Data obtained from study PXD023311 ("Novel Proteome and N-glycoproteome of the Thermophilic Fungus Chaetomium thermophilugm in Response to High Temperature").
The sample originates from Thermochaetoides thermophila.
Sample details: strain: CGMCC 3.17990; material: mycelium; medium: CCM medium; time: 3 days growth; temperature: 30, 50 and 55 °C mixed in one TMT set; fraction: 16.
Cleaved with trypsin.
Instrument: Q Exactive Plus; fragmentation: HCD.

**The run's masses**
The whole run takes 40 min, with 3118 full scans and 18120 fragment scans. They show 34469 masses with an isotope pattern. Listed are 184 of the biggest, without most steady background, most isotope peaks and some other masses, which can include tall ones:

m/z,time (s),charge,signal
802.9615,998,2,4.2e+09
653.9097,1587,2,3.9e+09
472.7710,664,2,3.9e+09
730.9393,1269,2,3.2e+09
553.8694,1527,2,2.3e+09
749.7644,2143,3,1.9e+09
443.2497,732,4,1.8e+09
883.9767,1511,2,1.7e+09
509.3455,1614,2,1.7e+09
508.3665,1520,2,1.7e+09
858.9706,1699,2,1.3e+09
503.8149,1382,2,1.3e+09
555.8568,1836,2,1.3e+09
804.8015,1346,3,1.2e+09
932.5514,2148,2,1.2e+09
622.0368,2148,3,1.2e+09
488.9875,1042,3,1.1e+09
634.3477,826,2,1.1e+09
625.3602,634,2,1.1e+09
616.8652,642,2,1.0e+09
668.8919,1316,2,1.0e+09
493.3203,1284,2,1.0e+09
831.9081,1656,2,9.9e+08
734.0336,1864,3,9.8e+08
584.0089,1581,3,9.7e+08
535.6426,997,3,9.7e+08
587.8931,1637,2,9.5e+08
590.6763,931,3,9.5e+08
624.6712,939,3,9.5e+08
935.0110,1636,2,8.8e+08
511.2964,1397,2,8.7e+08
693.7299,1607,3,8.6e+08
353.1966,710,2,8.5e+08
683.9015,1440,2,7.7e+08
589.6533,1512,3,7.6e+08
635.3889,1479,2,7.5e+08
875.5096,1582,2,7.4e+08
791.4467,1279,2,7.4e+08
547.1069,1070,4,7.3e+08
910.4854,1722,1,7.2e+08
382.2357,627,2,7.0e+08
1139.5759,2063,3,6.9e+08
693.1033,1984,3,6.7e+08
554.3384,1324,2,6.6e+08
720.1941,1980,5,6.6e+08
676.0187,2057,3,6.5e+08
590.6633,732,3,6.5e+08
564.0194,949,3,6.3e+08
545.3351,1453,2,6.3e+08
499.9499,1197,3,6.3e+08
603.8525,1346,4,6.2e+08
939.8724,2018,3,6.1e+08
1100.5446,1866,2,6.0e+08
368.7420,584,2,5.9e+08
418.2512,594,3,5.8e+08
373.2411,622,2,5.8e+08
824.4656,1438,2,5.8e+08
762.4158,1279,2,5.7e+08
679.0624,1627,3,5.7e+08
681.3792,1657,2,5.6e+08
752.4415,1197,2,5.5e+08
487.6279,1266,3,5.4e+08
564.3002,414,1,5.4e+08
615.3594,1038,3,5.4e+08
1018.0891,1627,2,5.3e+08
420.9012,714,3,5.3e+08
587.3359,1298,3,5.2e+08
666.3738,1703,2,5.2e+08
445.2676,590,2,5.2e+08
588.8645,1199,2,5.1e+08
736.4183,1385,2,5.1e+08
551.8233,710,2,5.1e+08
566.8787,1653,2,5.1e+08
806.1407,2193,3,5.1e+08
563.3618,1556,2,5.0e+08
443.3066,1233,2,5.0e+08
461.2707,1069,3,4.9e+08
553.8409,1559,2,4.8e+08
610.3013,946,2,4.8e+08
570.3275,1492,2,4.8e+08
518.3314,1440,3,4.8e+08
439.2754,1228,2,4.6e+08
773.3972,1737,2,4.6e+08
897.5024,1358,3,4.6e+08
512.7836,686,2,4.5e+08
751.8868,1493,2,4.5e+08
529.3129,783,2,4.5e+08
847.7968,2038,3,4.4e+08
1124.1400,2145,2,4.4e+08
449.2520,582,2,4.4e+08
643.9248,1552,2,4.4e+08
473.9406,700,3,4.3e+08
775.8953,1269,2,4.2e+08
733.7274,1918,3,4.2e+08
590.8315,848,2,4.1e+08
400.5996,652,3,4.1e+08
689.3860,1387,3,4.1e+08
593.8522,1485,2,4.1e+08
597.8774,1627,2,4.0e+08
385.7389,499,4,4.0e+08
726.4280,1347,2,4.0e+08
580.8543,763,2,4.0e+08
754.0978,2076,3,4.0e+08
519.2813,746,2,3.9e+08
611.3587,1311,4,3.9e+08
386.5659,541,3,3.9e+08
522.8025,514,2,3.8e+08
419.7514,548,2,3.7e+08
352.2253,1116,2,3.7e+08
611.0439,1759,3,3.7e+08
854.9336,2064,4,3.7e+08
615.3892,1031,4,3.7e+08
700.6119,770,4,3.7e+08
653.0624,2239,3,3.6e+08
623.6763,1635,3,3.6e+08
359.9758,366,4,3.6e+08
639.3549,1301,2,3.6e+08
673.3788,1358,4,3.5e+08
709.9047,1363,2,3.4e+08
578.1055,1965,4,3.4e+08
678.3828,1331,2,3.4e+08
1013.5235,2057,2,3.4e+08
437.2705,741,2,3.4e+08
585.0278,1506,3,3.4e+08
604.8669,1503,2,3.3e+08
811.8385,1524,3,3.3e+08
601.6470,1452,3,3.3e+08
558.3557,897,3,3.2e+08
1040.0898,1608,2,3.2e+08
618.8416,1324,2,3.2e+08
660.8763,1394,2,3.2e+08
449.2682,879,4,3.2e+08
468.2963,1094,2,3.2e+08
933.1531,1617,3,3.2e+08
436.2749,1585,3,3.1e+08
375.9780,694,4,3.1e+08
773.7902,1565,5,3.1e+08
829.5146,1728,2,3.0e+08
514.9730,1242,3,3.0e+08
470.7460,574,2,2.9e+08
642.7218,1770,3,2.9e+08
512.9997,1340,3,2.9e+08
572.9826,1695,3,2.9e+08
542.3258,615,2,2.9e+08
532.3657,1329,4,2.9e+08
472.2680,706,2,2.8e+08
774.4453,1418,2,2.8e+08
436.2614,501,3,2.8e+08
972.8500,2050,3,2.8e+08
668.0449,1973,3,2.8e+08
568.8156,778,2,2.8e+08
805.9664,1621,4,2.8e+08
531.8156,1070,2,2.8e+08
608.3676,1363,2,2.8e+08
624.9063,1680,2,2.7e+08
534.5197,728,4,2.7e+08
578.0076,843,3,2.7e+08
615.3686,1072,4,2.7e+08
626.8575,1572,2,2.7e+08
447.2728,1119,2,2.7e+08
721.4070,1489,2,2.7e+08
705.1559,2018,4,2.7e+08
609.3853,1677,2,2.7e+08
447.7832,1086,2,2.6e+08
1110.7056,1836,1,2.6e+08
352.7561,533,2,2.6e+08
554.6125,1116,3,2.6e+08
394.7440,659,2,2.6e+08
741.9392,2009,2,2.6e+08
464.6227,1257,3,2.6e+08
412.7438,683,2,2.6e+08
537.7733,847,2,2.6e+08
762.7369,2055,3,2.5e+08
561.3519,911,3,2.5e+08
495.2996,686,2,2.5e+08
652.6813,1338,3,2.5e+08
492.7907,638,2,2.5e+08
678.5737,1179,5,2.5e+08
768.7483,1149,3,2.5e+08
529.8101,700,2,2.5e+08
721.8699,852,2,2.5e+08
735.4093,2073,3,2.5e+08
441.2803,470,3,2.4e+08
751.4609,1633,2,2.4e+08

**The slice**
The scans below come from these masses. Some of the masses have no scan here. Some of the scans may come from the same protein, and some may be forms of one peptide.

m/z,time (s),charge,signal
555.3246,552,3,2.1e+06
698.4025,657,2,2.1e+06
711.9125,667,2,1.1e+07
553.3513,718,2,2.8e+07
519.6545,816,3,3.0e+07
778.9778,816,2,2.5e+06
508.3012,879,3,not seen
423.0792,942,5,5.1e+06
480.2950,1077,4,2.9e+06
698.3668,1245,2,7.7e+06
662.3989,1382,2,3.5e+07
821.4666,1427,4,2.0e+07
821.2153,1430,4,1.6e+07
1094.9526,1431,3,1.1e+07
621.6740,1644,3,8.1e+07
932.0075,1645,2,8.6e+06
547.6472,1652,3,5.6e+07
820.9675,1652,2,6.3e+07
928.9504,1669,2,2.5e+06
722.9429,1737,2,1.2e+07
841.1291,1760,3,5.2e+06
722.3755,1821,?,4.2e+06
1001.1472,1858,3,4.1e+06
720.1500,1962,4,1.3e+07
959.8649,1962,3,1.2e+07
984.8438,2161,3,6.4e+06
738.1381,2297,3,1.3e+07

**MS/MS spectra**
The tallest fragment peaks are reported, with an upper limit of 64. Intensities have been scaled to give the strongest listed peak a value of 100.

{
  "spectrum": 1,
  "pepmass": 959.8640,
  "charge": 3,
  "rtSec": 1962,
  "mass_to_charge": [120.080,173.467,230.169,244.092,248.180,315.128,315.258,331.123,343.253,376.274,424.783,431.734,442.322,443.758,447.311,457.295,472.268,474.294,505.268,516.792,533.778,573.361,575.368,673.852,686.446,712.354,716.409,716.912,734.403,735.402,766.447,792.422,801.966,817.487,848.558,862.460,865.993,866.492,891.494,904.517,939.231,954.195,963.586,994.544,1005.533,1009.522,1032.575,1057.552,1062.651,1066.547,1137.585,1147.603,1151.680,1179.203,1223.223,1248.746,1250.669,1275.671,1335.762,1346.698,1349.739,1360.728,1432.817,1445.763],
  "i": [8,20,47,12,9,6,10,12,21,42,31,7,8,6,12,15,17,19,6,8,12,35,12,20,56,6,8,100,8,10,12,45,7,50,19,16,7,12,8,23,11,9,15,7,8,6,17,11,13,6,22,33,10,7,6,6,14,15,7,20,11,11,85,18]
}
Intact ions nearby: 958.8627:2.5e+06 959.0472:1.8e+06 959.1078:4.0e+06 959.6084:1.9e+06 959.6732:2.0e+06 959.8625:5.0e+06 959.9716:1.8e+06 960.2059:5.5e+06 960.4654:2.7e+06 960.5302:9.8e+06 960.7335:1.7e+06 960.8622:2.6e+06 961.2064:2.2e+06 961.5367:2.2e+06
Interpreted peaks: y1 376.274 | y3 848.558 | y3++ 424.783 | y4 963.586 | y5 1062.651 | y7 1335.762 | y8 1432.817 | y8++ 716.912 | y9++ 766.447 | y10++ 801.966 | y11++ 865.993 | b1 343.253 | b2 474.294 | b3 573.361 | b4 686.446 | b5 817.487 | b6 904.517 | b8 1032.575 | b9 1147.603 | b10 1275.671 | b11 1346.698 | b12 1445.763 | a1 315.258 | precursor-NH3+++ 954.195 | int(DQ) 244.092 | int(ADQ) 315.128 | int(SGAD) 331.123 | whole tag 230.169 | y11++ iso1 866.492
Best hit: [TMT6plex]-LMVLMSGADQAVPSWVDK[TMT6plex]DK[TMT6plex]
How sure: 0.99

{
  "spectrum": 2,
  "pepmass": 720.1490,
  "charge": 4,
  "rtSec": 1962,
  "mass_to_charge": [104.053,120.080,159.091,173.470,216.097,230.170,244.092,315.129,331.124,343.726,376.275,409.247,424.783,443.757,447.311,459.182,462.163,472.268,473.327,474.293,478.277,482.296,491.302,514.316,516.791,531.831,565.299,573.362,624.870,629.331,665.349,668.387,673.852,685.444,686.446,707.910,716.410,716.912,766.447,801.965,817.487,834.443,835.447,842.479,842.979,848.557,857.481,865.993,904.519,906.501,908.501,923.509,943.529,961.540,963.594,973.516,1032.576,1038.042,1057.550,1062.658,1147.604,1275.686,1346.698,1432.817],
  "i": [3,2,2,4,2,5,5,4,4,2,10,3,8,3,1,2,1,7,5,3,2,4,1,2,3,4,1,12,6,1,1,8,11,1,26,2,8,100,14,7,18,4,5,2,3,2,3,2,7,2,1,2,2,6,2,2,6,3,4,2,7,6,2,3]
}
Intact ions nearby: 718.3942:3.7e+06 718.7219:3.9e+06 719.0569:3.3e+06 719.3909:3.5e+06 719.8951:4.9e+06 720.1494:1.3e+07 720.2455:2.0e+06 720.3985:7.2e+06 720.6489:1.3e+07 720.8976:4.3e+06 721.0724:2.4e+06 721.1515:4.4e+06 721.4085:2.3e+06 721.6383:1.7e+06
Same neutral mass as scan 1, in a different charge state and at about the same time. Recurring here: scan 1's y3++, y4, y5, y8, y8++, y9++, y10++ and y11++.
Interpreted peaks: y1 376.275 | y2 491.302 | y3 848.557 | y3++ 424.783 | y4 963.594 | y4++ 482.296 | y5 1062.658 | y5++ 531.831 | y6++ 624.870 | y7++ 668.387 | y8 1432.817 | y8++ 716.912 | y8+++ 478.277 | y9++ 766.447 | y10++ 801.965 | y11++ 865.993 | y12++ 923.509 | b2 474.293 | b3 573.362 | b4 686.446 | b5 817.487 | b6 904.519 | b7 961.540 | b8 1032.576 | b9 1147.604 | b11 1346.698 | y8-H2O++ 707.910 | y11-NH3++ 857.481 | b7-H2O 943.529 | int(SGA) 216.097 | int(DQ) 244.092 | int(ADQ) 315.129 | int(SGAD) 331.124 | imm(M) 104.053 | imm(W) 159.091 | whole tag 230.170
Best hit: [TMT6plex]-LMVLMSGADQAVPSWVDK[TMT6plex]DK[TMT6plex]
How sure: 0.99

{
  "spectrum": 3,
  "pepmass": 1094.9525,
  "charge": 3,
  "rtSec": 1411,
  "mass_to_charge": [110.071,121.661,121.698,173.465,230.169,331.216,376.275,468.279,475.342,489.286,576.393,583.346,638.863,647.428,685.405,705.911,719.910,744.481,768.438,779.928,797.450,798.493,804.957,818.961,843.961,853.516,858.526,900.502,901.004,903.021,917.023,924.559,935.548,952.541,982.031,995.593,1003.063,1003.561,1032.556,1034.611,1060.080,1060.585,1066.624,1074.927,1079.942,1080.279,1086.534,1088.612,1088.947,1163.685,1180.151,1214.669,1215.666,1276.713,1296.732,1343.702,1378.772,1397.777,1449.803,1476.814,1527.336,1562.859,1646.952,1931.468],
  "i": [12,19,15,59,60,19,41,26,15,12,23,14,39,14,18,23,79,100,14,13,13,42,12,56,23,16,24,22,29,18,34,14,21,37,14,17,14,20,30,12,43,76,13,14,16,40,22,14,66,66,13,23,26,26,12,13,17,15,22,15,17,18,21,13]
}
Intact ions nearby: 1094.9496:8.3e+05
Interpreted peaks: y9 853.516 | y10 924.559 | y11 995.593 | y12 1066.624 | y13 1163.685 | y15 1378.772 | y16 1449.803 | b1 331.216 | b3 489.286 | b10++ 719.910 | b11++ 768.438 | b12++ 818.961 | b14++ 917.023 | b15++ 952.541 | b16++ 1003.063 | b17++ 1060.080 | precursor-H2O+++ 1088.612 | precursor-NH3+++ 1088.947 | whole tag 230.169 | b16++ iso1 1003.561 | b17++ iso1 1060.585
Best hit: [TMT6plex]-TSATTTTTSK[TMT6plex]PTPVATNPAAAAAAAALPIR at M+1
How sure: 0.90

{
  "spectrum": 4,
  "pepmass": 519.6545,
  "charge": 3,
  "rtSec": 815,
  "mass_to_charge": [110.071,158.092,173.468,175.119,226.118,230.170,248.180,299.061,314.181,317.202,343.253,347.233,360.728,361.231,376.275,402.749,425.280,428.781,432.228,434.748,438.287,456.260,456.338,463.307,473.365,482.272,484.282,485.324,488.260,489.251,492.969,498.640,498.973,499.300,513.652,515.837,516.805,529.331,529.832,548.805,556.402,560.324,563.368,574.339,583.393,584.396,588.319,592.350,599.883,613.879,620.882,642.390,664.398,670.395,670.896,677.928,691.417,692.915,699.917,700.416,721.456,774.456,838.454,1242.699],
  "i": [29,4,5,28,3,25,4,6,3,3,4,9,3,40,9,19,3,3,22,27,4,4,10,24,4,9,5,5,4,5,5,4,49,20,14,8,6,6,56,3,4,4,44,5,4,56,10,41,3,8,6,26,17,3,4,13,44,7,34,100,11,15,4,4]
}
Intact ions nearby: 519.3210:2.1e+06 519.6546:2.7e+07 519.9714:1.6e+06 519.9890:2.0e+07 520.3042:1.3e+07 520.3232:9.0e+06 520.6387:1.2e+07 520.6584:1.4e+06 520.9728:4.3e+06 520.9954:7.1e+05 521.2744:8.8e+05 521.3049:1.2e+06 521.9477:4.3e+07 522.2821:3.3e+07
Interpreted peaks: y1 175.119 | y5 499.300 | y6++ 428.781 | y7++ 485.324 | y9++ 563.368 | y10++ 620.882 | b1 317.202 | b2 432.228 | b3 489.251 | b4 588.319 | b6++ 529.832 | b8++ 613.879 | b9++ 642.390 | y1-NH3 158.092 | y3-NH3 314.181 | y5-NH3 482.272 | a4 560.324 | precursor-H2O+++ 513.652 | int(PAG) 226.118 | whole tag 230.170
Best hit: [TMT6plex]-SDGVLK[TMT6plex]PAGVR
How sure: 0.99

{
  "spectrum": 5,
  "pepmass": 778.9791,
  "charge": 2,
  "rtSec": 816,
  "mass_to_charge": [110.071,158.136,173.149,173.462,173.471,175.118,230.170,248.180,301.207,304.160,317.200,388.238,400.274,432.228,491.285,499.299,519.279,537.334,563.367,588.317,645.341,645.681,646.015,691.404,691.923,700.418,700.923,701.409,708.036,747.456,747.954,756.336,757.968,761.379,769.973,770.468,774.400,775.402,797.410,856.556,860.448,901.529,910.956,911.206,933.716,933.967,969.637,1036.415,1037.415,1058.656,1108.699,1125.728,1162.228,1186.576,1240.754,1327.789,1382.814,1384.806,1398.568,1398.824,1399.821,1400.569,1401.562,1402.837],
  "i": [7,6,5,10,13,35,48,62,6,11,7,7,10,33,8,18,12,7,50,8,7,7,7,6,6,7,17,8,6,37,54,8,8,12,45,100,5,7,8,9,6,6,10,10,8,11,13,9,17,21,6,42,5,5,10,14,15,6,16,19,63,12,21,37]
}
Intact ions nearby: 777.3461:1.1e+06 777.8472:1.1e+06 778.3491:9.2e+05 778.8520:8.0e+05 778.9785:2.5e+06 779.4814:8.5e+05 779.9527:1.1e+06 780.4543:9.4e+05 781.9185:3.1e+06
Same neutral mass as scan 4, at another charge and at about the same time. Recurring here: that scan's b1, b2, b4, y1, y5 and y9++.
Interpreted peaks: y1 175.118 | y5 499.299 | y6 856.556 | y7 969.637 | y9 1125.728 | y9++ 563.367 | y10 1240.754 | b1 317.200 | b2 432.228 | b4 588.317 | b6 1058.656 | b10++ 691.923 | y9-NH3 1108.699 | precursor-H2O++ 769.973 | precursor-NH3++ 770.468 | whole tag 230.170
Best hit: [TMT6plex]-SDGVLK[TMT6plex]PAGVR
How sure: 0.99

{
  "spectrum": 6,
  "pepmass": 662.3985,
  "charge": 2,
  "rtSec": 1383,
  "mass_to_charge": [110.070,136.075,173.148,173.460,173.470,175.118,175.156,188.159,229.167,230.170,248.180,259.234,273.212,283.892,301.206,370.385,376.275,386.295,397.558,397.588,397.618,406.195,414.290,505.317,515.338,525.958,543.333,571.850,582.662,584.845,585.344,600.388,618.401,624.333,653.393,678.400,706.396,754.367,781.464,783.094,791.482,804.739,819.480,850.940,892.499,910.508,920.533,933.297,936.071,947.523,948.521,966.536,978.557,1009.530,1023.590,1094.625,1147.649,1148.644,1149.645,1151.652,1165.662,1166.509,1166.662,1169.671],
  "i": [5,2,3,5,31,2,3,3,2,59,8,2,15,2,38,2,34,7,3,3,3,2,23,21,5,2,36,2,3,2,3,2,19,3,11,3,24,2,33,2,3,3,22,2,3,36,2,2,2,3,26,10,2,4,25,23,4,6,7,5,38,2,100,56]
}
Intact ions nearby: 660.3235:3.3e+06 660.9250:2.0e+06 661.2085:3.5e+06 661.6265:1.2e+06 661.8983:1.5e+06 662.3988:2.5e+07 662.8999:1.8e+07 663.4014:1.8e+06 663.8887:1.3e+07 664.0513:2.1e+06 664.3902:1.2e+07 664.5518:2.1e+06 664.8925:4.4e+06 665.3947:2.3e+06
Interpreted peaks: y1 376.275 | y2 505.317 | y3 618.401 | y4 781.464 | y5 910.508 | y6 1023.590 | b1 301.206 | b2 414.290 | b3 543.333 | b4 706.396 | b5 819.480 | b6 948.521 | y3-H2O 600.388 | y5-H2O 892.499 | a1 273.212 | a2 386.295 | a3 515.338 | a4 678.400 | a5 791.482 | a6 920.533 | precursor-H2O++ 653.393 | int(IEY) 406.195 | imm(Y) 136.075 | whole tag 230.170
Best hit: [TMT6plex]-AIEYLEK[TMT6plex]
How sure: 0.99

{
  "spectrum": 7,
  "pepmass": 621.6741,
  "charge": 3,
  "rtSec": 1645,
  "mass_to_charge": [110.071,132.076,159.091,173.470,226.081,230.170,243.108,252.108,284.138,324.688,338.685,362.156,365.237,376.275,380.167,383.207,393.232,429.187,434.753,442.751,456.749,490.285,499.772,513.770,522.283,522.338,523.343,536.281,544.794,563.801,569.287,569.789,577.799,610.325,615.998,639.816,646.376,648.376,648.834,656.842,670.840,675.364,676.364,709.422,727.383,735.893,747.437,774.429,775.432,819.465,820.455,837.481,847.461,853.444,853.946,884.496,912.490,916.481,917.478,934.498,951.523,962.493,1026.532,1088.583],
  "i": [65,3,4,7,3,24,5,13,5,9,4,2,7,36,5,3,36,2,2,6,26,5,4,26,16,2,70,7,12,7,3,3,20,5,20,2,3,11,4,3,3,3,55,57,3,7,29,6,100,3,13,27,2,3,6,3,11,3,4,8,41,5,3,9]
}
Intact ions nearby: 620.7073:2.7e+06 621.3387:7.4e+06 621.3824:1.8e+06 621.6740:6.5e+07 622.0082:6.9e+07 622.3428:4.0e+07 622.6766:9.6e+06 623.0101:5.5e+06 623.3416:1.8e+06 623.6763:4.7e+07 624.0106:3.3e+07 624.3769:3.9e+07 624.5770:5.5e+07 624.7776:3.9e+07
Interpreted peaks: y1 376.275 | y2 523.343 | y3 709.422 | y4 837.481 | y5 951.523 | y6 1088.583 | y6++ 544.794 | y9++ 735.893 | b1 393.232 | b2 490.285 | b3 676.364 | b4 775.432 | b5 912.490 | b5++ 456.749 | b6 1026.532 | b6++ 513.770 | b7++ 577.799 | b8++ 670.840 | y4-H2O 819.465 | y4-NH3 820.455 | y5-NH3 934.498 | y6-NH3++ 536.281 | y9-NH3++ 727.383 | b7-NH3++ 569.287 | a1 365.237 | a4 747.437 | a5 884.496 | precursor-NH3+++ 615.998 | int(NQ) 243.108 | int(HN) 252.108 | int(PW) 284.138 | int(HNQ) 380.167 | int(PWV) 383.207 | int(NQW) 429.187 | imm(H) 110.071 | imm(W) 159.091 | whole tag 230.170 | b7-NH3++ iso1 569.789
Best hit: [TMT6plex]-YPWVHNQWFK[TMT6plex]
How sure: 0.99

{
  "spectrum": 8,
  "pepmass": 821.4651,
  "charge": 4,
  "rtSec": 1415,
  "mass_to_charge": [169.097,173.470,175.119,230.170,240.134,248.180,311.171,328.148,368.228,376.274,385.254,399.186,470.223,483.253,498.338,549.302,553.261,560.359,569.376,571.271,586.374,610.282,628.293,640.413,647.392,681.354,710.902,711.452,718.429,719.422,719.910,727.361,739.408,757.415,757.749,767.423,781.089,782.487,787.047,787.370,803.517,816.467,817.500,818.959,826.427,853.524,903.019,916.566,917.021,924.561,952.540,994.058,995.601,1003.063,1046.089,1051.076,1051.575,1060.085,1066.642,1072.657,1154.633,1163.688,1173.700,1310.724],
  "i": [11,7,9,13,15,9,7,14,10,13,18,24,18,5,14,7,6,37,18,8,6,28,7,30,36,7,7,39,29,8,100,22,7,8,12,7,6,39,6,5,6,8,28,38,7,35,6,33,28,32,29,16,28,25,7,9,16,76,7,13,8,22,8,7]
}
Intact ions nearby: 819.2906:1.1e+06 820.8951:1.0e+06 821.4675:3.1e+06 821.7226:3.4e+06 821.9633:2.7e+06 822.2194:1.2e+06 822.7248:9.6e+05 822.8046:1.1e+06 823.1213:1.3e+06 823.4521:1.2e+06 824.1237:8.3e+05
Interpreted peaks: y1 175.119 | y3 385.254 | y4 498.338 | y5 569.376 | y6 640.413 | y7 711.452 | y8 782.487 | y9 853.524 | y10 924.561 | y11 995.601 | y12 1066.642 | y13 1163.688 | b10++ 719.910 | b12++ 818.959 | b14++ 917.021 | b15++ 952.540 | b16++ 1003.063 | b17++ 1060.085 | y3-NH3 368.228 | b10-H2O++ 710.902 | b16-H2O++ 994.058 | b17-H2O++ 1051.076 | b17-NH3++ 1051.575 | int(PA) 169.097 | int(PAA) 240.134 | int(PAAA) 311.171 | int(PVATN) 483.253 | int(TTSK[TMT6plex]) 647.392 | whole tag 230.170
Best hit: [TMT6plex]-TSATTTTTSK[TMT6plex]PTPVATNPAAAAAAAALPIR at M+1
How sure: 0.98

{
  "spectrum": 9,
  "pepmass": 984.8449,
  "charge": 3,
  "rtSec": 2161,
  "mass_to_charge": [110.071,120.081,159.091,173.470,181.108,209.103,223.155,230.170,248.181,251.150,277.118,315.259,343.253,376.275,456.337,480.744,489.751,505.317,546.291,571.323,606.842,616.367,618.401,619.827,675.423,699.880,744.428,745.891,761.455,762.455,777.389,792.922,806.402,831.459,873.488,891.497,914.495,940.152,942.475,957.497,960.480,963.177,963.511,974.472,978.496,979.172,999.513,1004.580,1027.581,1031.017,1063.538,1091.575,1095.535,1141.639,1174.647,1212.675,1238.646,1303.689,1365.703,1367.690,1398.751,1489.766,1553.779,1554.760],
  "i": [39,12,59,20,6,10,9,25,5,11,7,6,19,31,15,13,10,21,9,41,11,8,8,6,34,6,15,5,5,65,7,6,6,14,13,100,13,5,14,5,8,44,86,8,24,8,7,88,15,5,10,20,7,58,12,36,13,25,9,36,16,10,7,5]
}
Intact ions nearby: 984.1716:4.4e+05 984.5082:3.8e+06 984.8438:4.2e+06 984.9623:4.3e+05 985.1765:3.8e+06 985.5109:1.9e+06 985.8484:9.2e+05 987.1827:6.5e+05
Interpreted peaks: y1 376.275 | y2 505.317 | y3 618.401 | y4 675.423 | y5 762.455 | y6 891.497 | y7 1004.580 | y8 1141.639 | y8++ 571.323 | y9 1212.675 | y9++ 606.842 | y10 1398.751 | y10++ 699.880 | y11++ 792.922 | b1 343.253 | b2 456.337 | b3 616.367 | b4 744.428 | b5 831.459 | b6 978.496 | b7 1091.575 | b8 1238.646 | b9 1367.690 | b10 1553.779 | b13++ 974.472 | b14++ 1031.017 | b15++ 1095.535 | y6-H2O 873.488 | b6-CH4SO 914.495 | b6-H2O 960.480 | b7-CH4SO 1027.581 | b8-CH4SO 1174.647 | b9-CH4SO 1303.689 | b10-CH4SO 1489.766 | a1 315.259 | precursor-CH4SO+++ 963.177 | int(AH-CO) 181.108 | int(AH) 209.103 | int(HL-CO) 223.155 | int(HL) 251.150 | int(FE) 277.118 | imm(H) 110.071 | imm(F) 120.081 | imm(W) 159.091 | whole tag 230.170 | precursor-CH4SO+++ iso1 963.511
Best hit: [TMT6plex]-LIC[Carbamidomethyl]QSM[Oxidation]LFEWWAHLESGLEK[TMT6plex] at M+1
How sure: 0.99

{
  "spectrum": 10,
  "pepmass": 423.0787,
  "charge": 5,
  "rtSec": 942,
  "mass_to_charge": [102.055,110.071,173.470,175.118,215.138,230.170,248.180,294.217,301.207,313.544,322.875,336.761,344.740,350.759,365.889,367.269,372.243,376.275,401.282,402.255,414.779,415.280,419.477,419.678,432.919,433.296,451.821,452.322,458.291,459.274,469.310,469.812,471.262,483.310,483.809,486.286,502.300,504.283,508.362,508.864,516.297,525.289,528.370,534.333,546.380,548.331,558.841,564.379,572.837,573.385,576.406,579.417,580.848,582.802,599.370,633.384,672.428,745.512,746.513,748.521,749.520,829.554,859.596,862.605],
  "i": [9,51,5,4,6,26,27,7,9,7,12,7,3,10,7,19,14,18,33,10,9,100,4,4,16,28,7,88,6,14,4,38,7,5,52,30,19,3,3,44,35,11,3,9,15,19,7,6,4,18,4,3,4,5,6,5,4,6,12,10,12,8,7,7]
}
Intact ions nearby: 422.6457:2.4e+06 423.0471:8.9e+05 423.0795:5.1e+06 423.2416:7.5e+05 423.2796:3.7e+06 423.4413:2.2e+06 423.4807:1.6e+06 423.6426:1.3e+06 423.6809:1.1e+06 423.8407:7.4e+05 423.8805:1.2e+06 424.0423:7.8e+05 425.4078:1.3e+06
Interpreted peaks: y1 376.275 | y2++ 367.269 | y4++ 452.322 | y5++ 508.864 | y6++ 573.385 | b1++ 294.217 | b2++ 350.759 | b3 829.554 | b3++ 415.280 | b4++ 483.809 | b4+++ 322.875 | b5++ 548.331 | b5+++ 365.889 | b7++ 633.384 | y6-H2O++ 564.379 | precursor-H2O^5 419.477 | precursor-NH3^5 419.678 | int(GIK[TMT6plex]) 528.370 | imm(E) 102.055 | imm(H) 110.071 | whole tag 230.170
Best hit: [TMT6plex]-K[TMT6plex]LEHELGIK[TMT6plex]K[TMT6plex]
How sure: 0.99

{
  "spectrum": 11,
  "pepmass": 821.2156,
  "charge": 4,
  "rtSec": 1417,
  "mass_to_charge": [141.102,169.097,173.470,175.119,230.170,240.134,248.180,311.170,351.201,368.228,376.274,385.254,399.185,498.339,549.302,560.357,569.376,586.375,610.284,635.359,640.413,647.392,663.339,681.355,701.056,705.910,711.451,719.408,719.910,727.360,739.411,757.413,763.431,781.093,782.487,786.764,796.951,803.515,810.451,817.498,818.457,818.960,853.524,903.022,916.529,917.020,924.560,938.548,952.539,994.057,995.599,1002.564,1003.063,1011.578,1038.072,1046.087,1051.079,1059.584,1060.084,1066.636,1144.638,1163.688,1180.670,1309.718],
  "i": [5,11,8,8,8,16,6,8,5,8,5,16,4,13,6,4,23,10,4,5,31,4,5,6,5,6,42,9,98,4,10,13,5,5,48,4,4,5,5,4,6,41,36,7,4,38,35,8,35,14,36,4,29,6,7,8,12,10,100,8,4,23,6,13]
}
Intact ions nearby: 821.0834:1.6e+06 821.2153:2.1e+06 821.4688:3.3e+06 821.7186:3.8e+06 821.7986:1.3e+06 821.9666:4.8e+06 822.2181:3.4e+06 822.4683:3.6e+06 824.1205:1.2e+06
Interpreted peaks: y1 175.119 | y3 385.254 | y4 498.339 | y5 569.376 | y6 640.413 | y7 711.451 | y8 782.487 | y9 853.524 | y10 924.560 | y11 995.599 | y12 1066.636 | y13 1163.688 | b10++ 719.910 | b12++ 818.960 | b14++ 917.020 | b15++ 952.539 | b16++ 1003.063 | b17++ 1060.084 | y3-NH3 368.228 | b12-NH3++ 810.451 | b16-H2O++ 994.057 | b17-H2O++ 1051.079 | int(PA-CO) 141.102 | int(PA) 169.097 | int(PAA) 240.134 | int(PAAA) 311.170 | int(TTSK[TMT6plex]) 647.392 | whole tag 230.170
Best hit: [TMT6plex]-TSATTTTTSK[TMT6plex]PTPVATNPAAAAAAAALPIR
How sure: 0.99

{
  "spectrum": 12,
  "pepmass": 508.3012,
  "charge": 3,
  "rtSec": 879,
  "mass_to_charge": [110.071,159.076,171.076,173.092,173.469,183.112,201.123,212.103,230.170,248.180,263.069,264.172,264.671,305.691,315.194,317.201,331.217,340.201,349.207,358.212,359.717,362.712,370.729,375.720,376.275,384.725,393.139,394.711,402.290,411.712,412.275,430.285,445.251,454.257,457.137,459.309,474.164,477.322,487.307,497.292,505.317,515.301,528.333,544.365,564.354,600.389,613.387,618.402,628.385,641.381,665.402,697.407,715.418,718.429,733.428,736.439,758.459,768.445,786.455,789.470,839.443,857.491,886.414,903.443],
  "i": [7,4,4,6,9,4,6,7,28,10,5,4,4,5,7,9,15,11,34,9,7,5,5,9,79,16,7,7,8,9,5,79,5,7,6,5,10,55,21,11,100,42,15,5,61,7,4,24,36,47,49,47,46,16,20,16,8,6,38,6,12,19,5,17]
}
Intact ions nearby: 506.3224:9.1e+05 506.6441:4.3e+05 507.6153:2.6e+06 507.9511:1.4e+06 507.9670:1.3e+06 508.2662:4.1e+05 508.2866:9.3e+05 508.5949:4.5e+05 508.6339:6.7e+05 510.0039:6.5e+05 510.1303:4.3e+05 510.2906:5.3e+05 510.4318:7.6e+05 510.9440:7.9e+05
Interpreted peaks: y1 376.275 | y2 477.322 | y3 564.354 | y4 665.402 | y5 736.439 | b1 317.201 | b3 515.301 | b4 628.385 | b5 715.418 | b6 786.455 | b7 857.491 | y2-H2O 459.309 | y5-H2O 718.429 | y5-H2O++ 359.717 | y6-H2O 789.470 | b3-H2O 497.292 | b5-H2O 697.407 | b6-H2O 768.445 | a3 487.307 | a4 600.389 | a6 758.459 | int(SA) 159.076 | int(AT) 173.092 | int(LS-H2O) 183.112 | int(LS) 201.123 | whole tag 230.170
Best hit: [TMT6plex]-SPTLSAATSTK[TMT6plex] at M+1
How sure: 0.99

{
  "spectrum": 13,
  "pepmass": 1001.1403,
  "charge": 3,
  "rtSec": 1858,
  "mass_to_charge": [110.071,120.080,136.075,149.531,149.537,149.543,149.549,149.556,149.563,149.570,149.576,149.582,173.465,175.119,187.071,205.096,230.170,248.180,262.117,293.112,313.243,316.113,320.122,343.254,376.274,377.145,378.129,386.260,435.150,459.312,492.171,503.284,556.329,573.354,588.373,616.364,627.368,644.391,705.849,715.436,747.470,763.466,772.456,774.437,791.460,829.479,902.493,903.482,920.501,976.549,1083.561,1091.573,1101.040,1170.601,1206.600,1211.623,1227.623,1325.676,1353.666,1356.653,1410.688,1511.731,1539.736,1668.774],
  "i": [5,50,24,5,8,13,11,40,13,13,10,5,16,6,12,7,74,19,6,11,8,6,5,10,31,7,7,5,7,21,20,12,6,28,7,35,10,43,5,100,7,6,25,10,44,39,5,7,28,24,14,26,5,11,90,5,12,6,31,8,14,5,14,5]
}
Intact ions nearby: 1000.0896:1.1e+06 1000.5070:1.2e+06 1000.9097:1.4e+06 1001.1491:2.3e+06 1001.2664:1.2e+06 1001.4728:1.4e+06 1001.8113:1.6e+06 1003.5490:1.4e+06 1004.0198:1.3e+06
Interpreted peaks: nothing assigned
Best hit: no peptide assigned

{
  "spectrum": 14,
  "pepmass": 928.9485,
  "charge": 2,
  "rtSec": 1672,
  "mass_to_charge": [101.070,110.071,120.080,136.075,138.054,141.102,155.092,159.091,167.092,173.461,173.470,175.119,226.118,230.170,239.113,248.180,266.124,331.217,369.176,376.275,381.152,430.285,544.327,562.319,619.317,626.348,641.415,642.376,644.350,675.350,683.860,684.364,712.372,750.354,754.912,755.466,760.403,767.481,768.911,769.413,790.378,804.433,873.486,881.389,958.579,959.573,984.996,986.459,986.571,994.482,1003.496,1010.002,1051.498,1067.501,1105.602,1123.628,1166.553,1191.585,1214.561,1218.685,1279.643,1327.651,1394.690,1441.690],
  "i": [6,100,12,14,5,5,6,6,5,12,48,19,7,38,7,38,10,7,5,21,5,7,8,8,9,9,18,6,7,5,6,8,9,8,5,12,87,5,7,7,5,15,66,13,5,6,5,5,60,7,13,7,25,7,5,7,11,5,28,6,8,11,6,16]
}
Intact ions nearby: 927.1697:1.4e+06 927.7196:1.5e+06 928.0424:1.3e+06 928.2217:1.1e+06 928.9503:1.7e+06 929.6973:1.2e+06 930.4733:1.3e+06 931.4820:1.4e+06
Interpreted peaks: nothing assigned
Best hit: not identified

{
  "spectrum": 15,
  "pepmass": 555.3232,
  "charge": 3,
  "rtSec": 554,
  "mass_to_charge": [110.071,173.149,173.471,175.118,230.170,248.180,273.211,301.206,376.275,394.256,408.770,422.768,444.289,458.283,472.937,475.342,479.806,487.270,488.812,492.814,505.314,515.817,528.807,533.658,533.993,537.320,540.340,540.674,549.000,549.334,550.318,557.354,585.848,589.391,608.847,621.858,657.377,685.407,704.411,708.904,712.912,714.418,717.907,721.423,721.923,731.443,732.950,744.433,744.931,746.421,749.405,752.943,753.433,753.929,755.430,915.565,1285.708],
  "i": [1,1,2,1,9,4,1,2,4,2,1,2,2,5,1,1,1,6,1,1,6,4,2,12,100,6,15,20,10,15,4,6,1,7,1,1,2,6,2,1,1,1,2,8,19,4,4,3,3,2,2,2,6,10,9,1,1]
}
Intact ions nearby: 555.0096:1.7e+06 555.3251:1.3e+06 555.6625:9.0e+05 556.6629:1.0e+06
Interpreted peaks: y1 376.275 | y2 505.314 | y4 749.405 | b1 301.206 | b3 487.270 | b4++ 422.768 | b5 915.565 | b5++ 458.283 | y4-CH4SO 685.407 | a1 273.211 | precursor-CH4SO+++ 533.993 | whole tag 230.170
Best hit: [TMT6plex]-AADK[TMT6plex]APM[Oxidation]EK[TMT6plex]
How sure: 0.90

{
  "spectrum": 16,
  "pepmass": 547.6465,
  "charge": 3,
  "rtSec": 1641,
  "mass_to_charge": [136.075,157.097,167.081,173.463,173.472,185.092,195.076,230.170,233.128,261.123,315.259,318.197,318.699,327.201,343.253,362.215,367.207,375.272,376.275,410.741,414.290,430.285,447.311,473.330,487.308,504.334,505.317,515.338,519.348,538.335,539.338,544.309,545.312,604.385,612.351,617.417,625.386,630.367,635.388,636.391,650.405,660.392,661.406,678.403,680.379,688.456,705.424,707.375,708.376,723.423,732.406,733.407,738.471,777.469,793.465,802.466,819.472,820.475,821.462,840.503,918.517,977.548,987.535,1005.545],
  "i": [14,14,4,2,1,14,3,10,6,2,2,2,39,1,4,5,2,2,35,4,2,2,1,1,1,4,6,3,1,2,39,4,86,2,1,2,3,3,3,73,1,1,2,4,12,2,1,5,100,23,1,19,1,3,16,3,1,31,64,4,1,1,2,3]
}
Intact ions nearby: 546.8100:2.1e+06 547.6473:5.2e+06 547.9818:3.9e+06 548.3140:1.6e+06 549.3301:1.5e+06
Interpreted peaks: y1 376.275 | y2 539.338 | y3 636.391 | y3++ 318.699 | y4 723.423 | y4++ 362.215 | y5 820.475 | y5++ 410.741 | b1 343.253 | b2 430.285 | b3 545.312 | b4 708.376 | b5 821.462 | b6 918.517 | b7 1005.545 | y5-H2O 802.466 | b7-H2O 987.535 | a1 315.259 | a4 680.379 | a5 793.465 | a7 977.548 | int(PS-CO) 157.097 | int(PS-H2O) 167.081 | int(PS) 185.092 | int(PY-CO) 233.128 | int(PY) 261.123 | imm(Y) 136.075 | whole tag 230.170
Best hit: [TMT6plex]-LSDYLPSPYK[TMT6plex]
How sure: 0.99

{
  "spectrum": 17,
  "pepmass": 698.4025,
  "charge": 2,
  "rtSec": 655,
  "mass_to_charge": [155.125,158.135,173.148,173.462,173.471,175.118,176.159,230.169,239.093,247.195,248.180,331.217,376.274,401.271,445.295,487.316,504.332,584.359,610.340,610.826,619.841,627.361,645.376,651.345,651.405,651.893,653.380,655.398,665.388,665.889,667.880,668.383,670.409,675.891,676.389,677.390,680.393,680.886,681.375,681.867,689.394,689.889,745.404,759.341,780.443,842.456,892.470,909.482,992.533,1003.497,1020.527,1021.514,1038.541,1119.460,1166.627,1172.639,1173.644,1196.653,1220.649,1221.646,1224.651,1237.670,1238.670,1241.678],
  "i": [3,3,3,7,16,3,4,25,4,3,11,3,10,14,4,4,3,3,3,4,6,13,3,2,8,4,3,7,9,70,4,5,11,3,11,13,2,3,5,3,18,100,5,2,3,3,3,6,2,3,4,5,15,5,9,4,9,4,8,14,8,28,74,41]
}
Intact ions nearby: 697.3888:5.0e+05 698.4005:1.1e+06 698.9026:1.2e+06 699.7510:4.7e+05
Interpreted peaks: y1 376.274 | y2 504.332 | y3 651.405 | y4 780.443 | y5 909.482 | b1 331.217 | b2 487.316 | b4 745.404 | b5 892.470 | b6 1020.527 | b6-NH3 1003.497 | a6 992.533 | precursor-H2O++ 689.394 | precursor-NH3++ 689.889 | whole tag 230.169
Best hit: [TMT6plex]-TREEFQK[TMT6plex]
How sure: 0.99

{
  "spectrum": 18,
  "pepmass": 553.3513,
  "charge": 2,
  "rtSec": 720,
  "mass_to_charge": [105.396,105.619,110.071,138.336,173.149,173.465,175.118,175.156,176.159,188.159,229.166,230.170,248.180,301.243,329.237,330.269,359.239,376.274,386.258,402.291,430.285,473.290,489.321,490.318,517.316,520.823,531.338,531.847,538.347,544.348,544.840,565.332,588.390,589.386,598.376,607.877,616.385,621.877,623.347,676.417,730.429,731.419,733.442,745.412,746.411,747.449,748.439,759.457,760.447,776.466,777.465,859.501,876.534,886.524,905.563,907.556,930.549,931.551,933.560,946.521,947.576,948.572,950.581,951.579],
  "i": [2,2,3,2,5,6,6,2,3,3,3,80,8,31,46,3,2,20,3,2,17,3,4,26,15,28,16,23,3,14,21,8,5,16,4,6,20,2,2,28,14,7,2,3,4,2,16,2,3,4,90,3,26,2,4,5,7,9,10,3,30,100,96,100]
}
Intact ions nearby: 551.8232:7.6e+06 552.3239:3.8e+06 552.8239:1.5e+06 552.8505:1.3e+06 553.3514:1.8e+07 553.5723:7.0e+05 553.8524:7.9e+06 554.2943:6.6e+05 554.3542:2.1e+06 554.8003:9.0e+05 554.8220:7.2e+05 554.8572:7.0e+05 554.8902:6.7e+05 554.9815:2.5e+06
Interpreted peaks: nothing assigned
Best hit: no reliable match

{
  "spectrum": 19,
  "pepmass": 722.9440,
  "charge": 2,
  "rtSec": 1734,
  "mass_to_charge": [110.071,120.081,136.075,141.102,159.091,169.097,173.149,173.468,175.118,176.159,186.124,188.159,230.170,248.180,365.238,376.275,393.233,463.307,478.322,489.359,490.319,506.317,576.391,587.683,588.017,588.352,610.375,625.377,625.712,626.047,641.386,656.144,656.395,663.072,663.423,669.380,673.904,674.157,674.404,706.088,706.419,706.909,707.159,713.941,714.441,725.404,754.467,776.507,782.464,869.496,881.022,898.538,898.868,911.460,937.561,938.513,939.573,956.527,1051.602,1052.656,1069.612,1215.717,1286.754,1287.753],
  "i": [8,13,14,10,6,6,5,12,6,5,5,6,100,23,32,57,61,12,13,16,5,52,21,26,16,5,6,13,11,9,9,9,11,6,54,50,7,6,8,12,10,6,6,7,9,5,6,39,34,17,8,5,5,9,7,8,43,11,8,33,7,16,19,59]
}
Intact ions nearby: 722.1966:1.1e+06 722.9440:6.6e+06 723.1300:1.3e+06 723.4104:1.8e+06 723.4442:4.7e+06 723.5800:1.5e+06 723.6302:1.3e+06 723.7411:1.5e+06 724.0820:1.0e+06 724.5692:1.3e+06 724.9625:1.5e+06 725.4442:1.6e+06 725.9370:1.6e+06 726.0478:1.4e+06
Interpreted peaks: y1 376.275 | y2 489.359 | y3 576.391 | y4 663.423 | y5 776.507 | y6 939.573 | y7 1052.656 | b1 393.233 | b2 506.317 | b3 669.380 | b4 782.464 | b5 869.496 | b6 956.527 | b7 1069.612 | b6-H2O 938.513 | b7-H2O 1051.602 | a1 365.238 | a2 478.322 | a3 641.386 | a4 754.467 | precursor-H2O++ 713.941 | imm(Y) 136.075 | whole tag 230.170 | precursor-H2O++ iso1 714.441
Best hit: [TMT6plex]-YLYLSSLK[TMT6plex]
How sure: 0.99

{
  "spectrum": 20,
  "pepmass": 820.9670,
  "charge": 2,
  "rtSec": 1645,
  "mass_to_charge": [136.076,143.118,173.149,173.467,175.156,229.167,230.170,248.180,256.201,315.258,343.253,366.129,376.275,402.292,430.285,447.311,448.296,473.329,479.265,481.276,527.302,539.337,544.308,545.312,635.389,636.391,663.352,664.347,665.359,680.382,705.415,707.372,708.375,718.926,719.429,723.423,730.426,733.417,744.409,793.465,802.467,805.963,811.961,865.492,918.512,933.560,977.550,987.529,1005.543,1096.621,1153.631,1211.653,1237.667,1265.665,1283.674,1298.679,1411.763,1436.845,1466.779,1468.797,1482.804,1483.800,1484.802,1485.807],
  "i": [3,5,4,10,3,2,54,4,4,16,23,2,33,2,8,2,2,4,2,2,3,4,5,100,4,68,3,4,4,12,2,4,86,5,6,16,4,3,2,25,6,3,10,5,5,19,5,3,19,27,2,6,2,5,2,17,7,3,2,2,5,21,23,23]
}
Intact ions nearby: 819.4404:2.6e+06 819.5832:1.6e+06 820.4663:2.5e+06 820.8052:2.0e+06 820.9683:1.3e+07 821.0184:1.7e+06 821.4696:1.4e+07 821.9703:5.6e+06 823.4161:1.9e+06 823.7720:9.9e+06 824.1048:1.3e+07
Same neutral mass as scan 16, in a different charge state and at about the same time. Recurring here: scan 16's b3, b4, b6, b7, y1, y2, y3 and y4.
Interpreted peaks: y1 376.275 | y2 539.337 | y3 636.391 | y4 723.423 | y6 933.560 | y7 1096.621 | y8 1211.653 | y9 1298.679 | b1 343.253 | b2 430.285 | b3 545.312 | b4 708.375 | b6 918.512 | b7 1005.543 | b9 1265.665 | y4-H2O 705.415 | y5-H2O 802.467 | b3-H2O 527.302 | b7-H2O 987.529 | a1 315.258 | a2 402.292 | a4 680.382 | a7 977.550 | a9 1237.667 | precursor-H2O++ 811.961 | int(SDY) 366.129 | imm(Y) 136.076 | whole tag 230.170
Best hit: [TMT6plex]-LSDYLPSPYK[TMT6plex]
How sure: 0.99

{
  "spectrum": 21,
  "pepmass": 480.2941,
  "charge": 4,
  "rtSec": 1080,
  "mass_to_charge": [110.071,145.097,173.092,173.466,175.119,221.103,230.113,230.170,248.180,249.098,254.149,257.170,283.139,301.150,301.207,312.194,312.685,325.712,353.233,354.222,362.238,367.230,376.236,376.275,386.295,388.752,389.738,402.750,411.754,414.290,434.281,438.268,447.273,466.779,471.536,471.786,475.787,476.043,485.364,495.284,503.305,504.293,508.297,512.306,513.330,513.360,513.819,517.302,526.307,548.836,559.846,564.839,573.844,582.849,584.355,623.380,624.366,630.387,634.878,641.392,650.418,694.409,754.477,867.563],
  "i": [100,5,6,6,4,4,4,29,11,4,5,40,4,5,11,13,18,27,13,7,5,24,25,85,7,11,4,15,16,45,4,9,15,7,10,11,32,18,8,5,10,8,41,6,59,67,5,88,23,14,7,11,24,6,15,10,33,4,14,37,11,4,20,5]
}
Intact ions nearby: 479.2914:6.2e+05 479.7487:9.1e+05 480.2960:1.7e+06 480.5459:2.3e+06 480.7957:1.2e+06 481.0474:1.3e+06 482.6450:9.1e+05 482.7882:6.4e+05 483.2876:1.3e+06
Interpreted peaks: y1 376.275 | y2 513.330 | y2++ 257.170 | y3 641.392 | y4 754.477 | y5 867.563 | y5++ 434.281 | y8++ 548.836 | y9++ 584.355 | y10++ 634.878 | b1 301.207 | b2 414.290 | b3 513.360 | b4 650.418 | b4++ 325.712 | b5++ 376.236 | b6++ 411.754 | b7++ 447.273 | b8++ 475.787 | b9++ 526.307 | b10++ 582.849 | y3-H2O 623.380 | y3-NH3 624.366 | y3-NH3++ 312.685 | b5-H2O++ 367.230 | b6-H2O++ 402.750 | b7-H2O++ 438.268 | b8-H2O++ 466.779 | b9-H2O++ 517.302 | b10-H2O++ 573.844 | b11-H2O++ 630.387 | b12-H2O++ 694.409 | a2 386.295 | a3 485.364 | precursor-NH3++++ 476.043 | int(TA-CO) 145.097 | int(TA) 173.092 | int(AGT) 230.113 | int(TAAG) 301.150 | imm(H) 110.071 | whole tag 230.170
Best hit: [TMT6plex]-AIVHTAAGTLLQHK[TMT6plex]
How sure: 0.99

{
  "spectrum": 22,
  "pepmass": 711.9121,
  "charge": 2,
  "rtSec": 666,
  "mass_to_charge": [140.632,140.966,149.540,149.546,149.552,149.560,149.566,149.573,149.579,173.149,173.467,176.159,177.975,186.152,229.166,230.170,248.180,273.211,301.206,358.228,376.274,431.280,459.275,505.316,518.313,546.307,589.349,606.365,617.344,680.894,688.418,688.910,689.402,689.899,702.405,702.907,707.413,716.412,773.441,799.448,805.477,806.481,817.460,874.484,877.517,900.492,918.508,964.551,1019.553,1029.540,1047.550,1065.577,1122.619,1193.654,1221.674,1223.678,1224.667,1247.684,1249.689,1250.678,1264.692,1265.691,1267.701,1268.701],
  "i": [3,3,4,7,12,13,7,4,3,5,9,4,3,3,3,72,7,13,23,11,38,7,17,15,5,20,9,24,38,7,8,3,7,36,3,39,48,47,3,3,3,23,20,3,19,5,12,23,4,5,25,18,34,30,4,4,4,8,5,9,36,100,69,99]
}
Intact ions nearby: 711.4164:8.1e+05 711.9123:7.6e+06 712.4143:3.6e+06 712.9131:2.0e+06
Interpreted peaks: y1 376.274 | y2 505.316 | y3 606.365 | y4 707.413 | y5 806.481 | y6 877.517 | y7 964.551 | y9 1122.619 | b1 301.206 | b2 358.228 | b3 459.275 | b4 546.307 | b5 617.344 | b6 716.412 | b7 817.460 | b8 918.508 | b9 1047.550 | y4-H2O 689.402 | b7-H2O 799.448 | b8-H2O 900.492 | b9-H2O 1029.540 | a1 273.211 | a3 431.280 | a4 518.313 | a5 589.349 | a6 688.418 | a9 1019.553 | precursor-H2O++ 702.907 | whole tag 230.170
Best hit: [TMT6plex]-AGTSAVTTEK[TMT6plex]
How sure: 0.99

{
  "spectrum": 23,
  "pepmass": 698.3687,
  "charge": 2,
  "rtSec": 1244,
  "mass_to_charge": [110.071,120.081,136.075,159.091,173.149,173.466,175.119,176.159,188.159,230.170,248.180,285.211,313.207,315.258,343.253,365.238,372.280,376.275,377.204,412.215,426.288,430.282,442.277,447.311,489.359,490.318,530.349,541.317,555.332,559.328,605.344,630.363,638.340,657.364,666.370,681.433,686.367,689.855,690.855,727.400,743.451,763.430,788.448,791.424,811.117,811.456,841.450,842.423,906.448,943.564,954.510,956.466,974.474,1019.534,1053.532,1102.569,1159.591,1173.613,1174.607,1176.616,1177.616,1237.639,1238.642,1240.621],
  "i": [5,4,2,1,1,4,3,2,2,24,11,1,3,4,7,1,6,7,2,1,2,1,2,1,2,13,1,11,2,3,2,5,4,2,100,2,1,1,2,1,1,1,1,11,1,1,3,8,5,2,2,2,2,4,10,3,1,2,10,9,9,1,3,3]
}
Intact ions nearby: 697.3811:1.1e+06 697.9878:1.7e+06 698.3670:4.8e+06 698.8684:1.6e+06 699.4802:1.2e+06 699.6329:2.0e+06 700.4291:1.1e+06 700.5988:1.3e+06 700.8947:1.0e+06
Interpreted peaks: y1 376.275 | y2 490.318 | y3 605.344 | y4 791.424 | y5 906.448 | y6 1019.534 | b1 377.204 | b2-CH4SO 426.288 | b3-CH4SO 541.317 | b4-CH4SO 727.400 | b5-CH4SO 842.423 | b6-CH4SO 956.466 | precursor-CH4SO++ 666.370 | precursor-NH3++ 689.855 | imm(W) 159.091 | whole tag 230.170
Best hit: [TMT6plex]-M[Oxidation]IDWDNK[TMT6plex]
How sure: 0.90

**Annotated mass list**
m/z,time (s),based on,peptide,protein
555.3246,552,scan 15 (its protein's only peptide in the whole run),[TMT6plex]-AADK[TMT6plex]APM[Oxidation]EK[TMT6plex],Dolichyl-diphosphooligosaccharide--protein glycosyltransferase subunit 4 (G0RY69) (rests on one peptide)
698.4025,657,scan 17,[TMT6plex]-TREEFQK[TMT6plex],Uncharacterized protein (G0RXW2)
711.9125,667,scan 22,[TMT6plex]-AGTSAVTTEK[TMT6plex],Thioredoxin-like protein (G0SCN4)
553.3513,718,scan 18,not assigned,-
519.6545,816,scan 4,[TMT6plex]-SDGVLK[TMT6plex]PAGVR,Acetoacetate-CoA ligase-like protein (G0S6K2)
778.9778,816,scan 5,[TMT6plex]-SDGVLK[TMT6plex]PAGVR,Acetoacetate-CoA ligase-like protein (G0S6K2)
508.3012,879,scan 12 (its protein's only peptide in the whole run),[TMT6plex]-SPTLSAATSTK[TMT6plex] at M+1,Dolichyl-diphosphooligosaccharide--protein glycosyltransferase subunit 4 (G0RY69) (rests on one peptide)
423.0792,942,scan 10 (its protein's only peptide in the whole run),[TMT6plex]-K[TMT6plex]LEHELGIK[TMT6plex]K[TMT6plex],isopentenyl-diphosphate Delta-isomerase (G0S5S2) (rests on one peptide)
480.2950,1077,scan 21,[TMT6plex]-AIVHTAAGTLLQHK[TMT6plex],Acetoacetate-CoA ligase-like protein (G0S6K2)
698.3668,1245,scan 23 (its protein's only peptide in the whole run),[TMT6plex]-M[Oxidation]IDWDNK[TMT6plex],Nuclease-like protein (G0SFD8) (rests on one peptide)
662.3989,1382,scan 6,[TMT6plex]-AIEYLEK[TMT6plex],Uncharacterized protein (G0RXW2)
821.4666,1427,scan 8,[TMT6plex]-TSATTTTTSK[TMT6plex]PTPVATNPAAAAAAAALPIR at M+1,Thioredoxin-like protein (G0SCN4)
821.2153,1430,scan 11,[TMT6plex]-TSATTTTTSK[TMT6plex]PTPVATNPAAAAAAAALPIR,Thioredoxin-like protein (G0SCN4)
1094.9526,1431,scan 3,[TMT6plex]-TSATTTTTSK[TMT6plex]PTPVATNPAAAAAAAALPIR at M+1,Thioredoxin-like protein (G0SCN4)
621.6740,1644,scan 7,[TMT6plex]-YPWVHNQWFK[TMT6plex],quinol--cytochrome-c reductase (G0SES2)
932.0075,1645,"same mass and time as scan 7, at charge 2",[TMT6plex]-YPWVHNQWFK[TMT6plex],quinol--cytochrome-c reductase (G0SES2)
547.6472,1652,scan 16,[TMT6plex]-LSDYLPSPYK[TMT6plex],quinol--cytochrome-c reductase (G0SES2)
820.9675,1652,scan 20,[TMT6plex]-LSDYLPSPYK[TMT6plex],quinol--cytochrome-c reductase (G0SES2)
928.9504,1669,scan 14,not assigned,-
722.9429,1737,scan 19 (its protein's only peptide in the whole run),[TMT6plex]-YLYLSSLK[TMT6plex],Malic enzyme-like protein (G0SE23) (rests on one peptide)
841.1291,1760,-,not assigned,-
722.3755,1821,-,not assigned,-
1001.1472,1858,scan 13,not assigned,-
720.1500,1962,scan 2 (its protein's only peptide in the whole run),[TMT6plex]-LMVLMSGADQAVPSWVDK[TMT6plex]DK[TMT6plex],Hydrolase-like protein (G0S4D4) (rests on one peptide)
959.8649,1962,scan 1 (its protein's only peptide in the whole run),[TMT6plex]-LMVLMSGADQAVPSWVDK[TMT6plex]DK[TMT6plex],Hydrolase-like protein (G0S4D4) (rests on one peptide)
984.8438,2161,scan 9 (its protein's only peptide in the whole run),[TMT6plex]-LIC[Carbamidomethyl]QSM[Oxidation]LFEWWAHLESGLEK[TMT6plex] at M+1,isopentenyl-diphosphate Delta-isomerase (G0S5S2) (rests on one peptide)
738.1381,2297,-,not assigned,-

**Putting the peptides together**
- Scans 3, 8, 11 and 22: 2 peptides of Thioredoxin-like protein (CTHT_0057850, G0SCN4, Chaetomium thermophilum). These scans cover residues 194-223 and 253-262 of its 305 residues.
- Scans 4, 5 and 21: 2 peptides of Acetoacetate-CoA ligase-like protein (CTHT_0026510, G0S6K2, Chaetomium thermophilum). These scans cover residues 294-307 and 548-558 of its 688 residues.
- Scans 6 and 17: 2 peptides of Uncharacterized protein (CTHT_0004500, G0RXW2, Chaetomium thermophilum). These scans cover residues 88-94 and 277-283 of its 896 residues.
- Scans 7, 16 and 20: 2 peptides of quinol--cytochrome-c reductase (CTHT_0059510, G0SES2, Chaetomium thermophilum). These scans cover residues 84-93 and 161-170 of its 324 residues.
- Scans 9 and 10: 2 peptides of isopentenyl-diphosphate Delta-isomerase (CTHT_0033420, G0S5S2, Chaetomium thermophilum). These scans cover residues 139-148 and 224-243 of its 253 residues.
- Scans 12 and 15: 2 peptides of Dolichyl-diphosphooligosaccharide--protein glycosyltransferase subunit 4 (CTHT_0005630, G0RY69, Chaetomium thermophilum). These scans cover residues 97-105 and 109-119 of its 121 residues.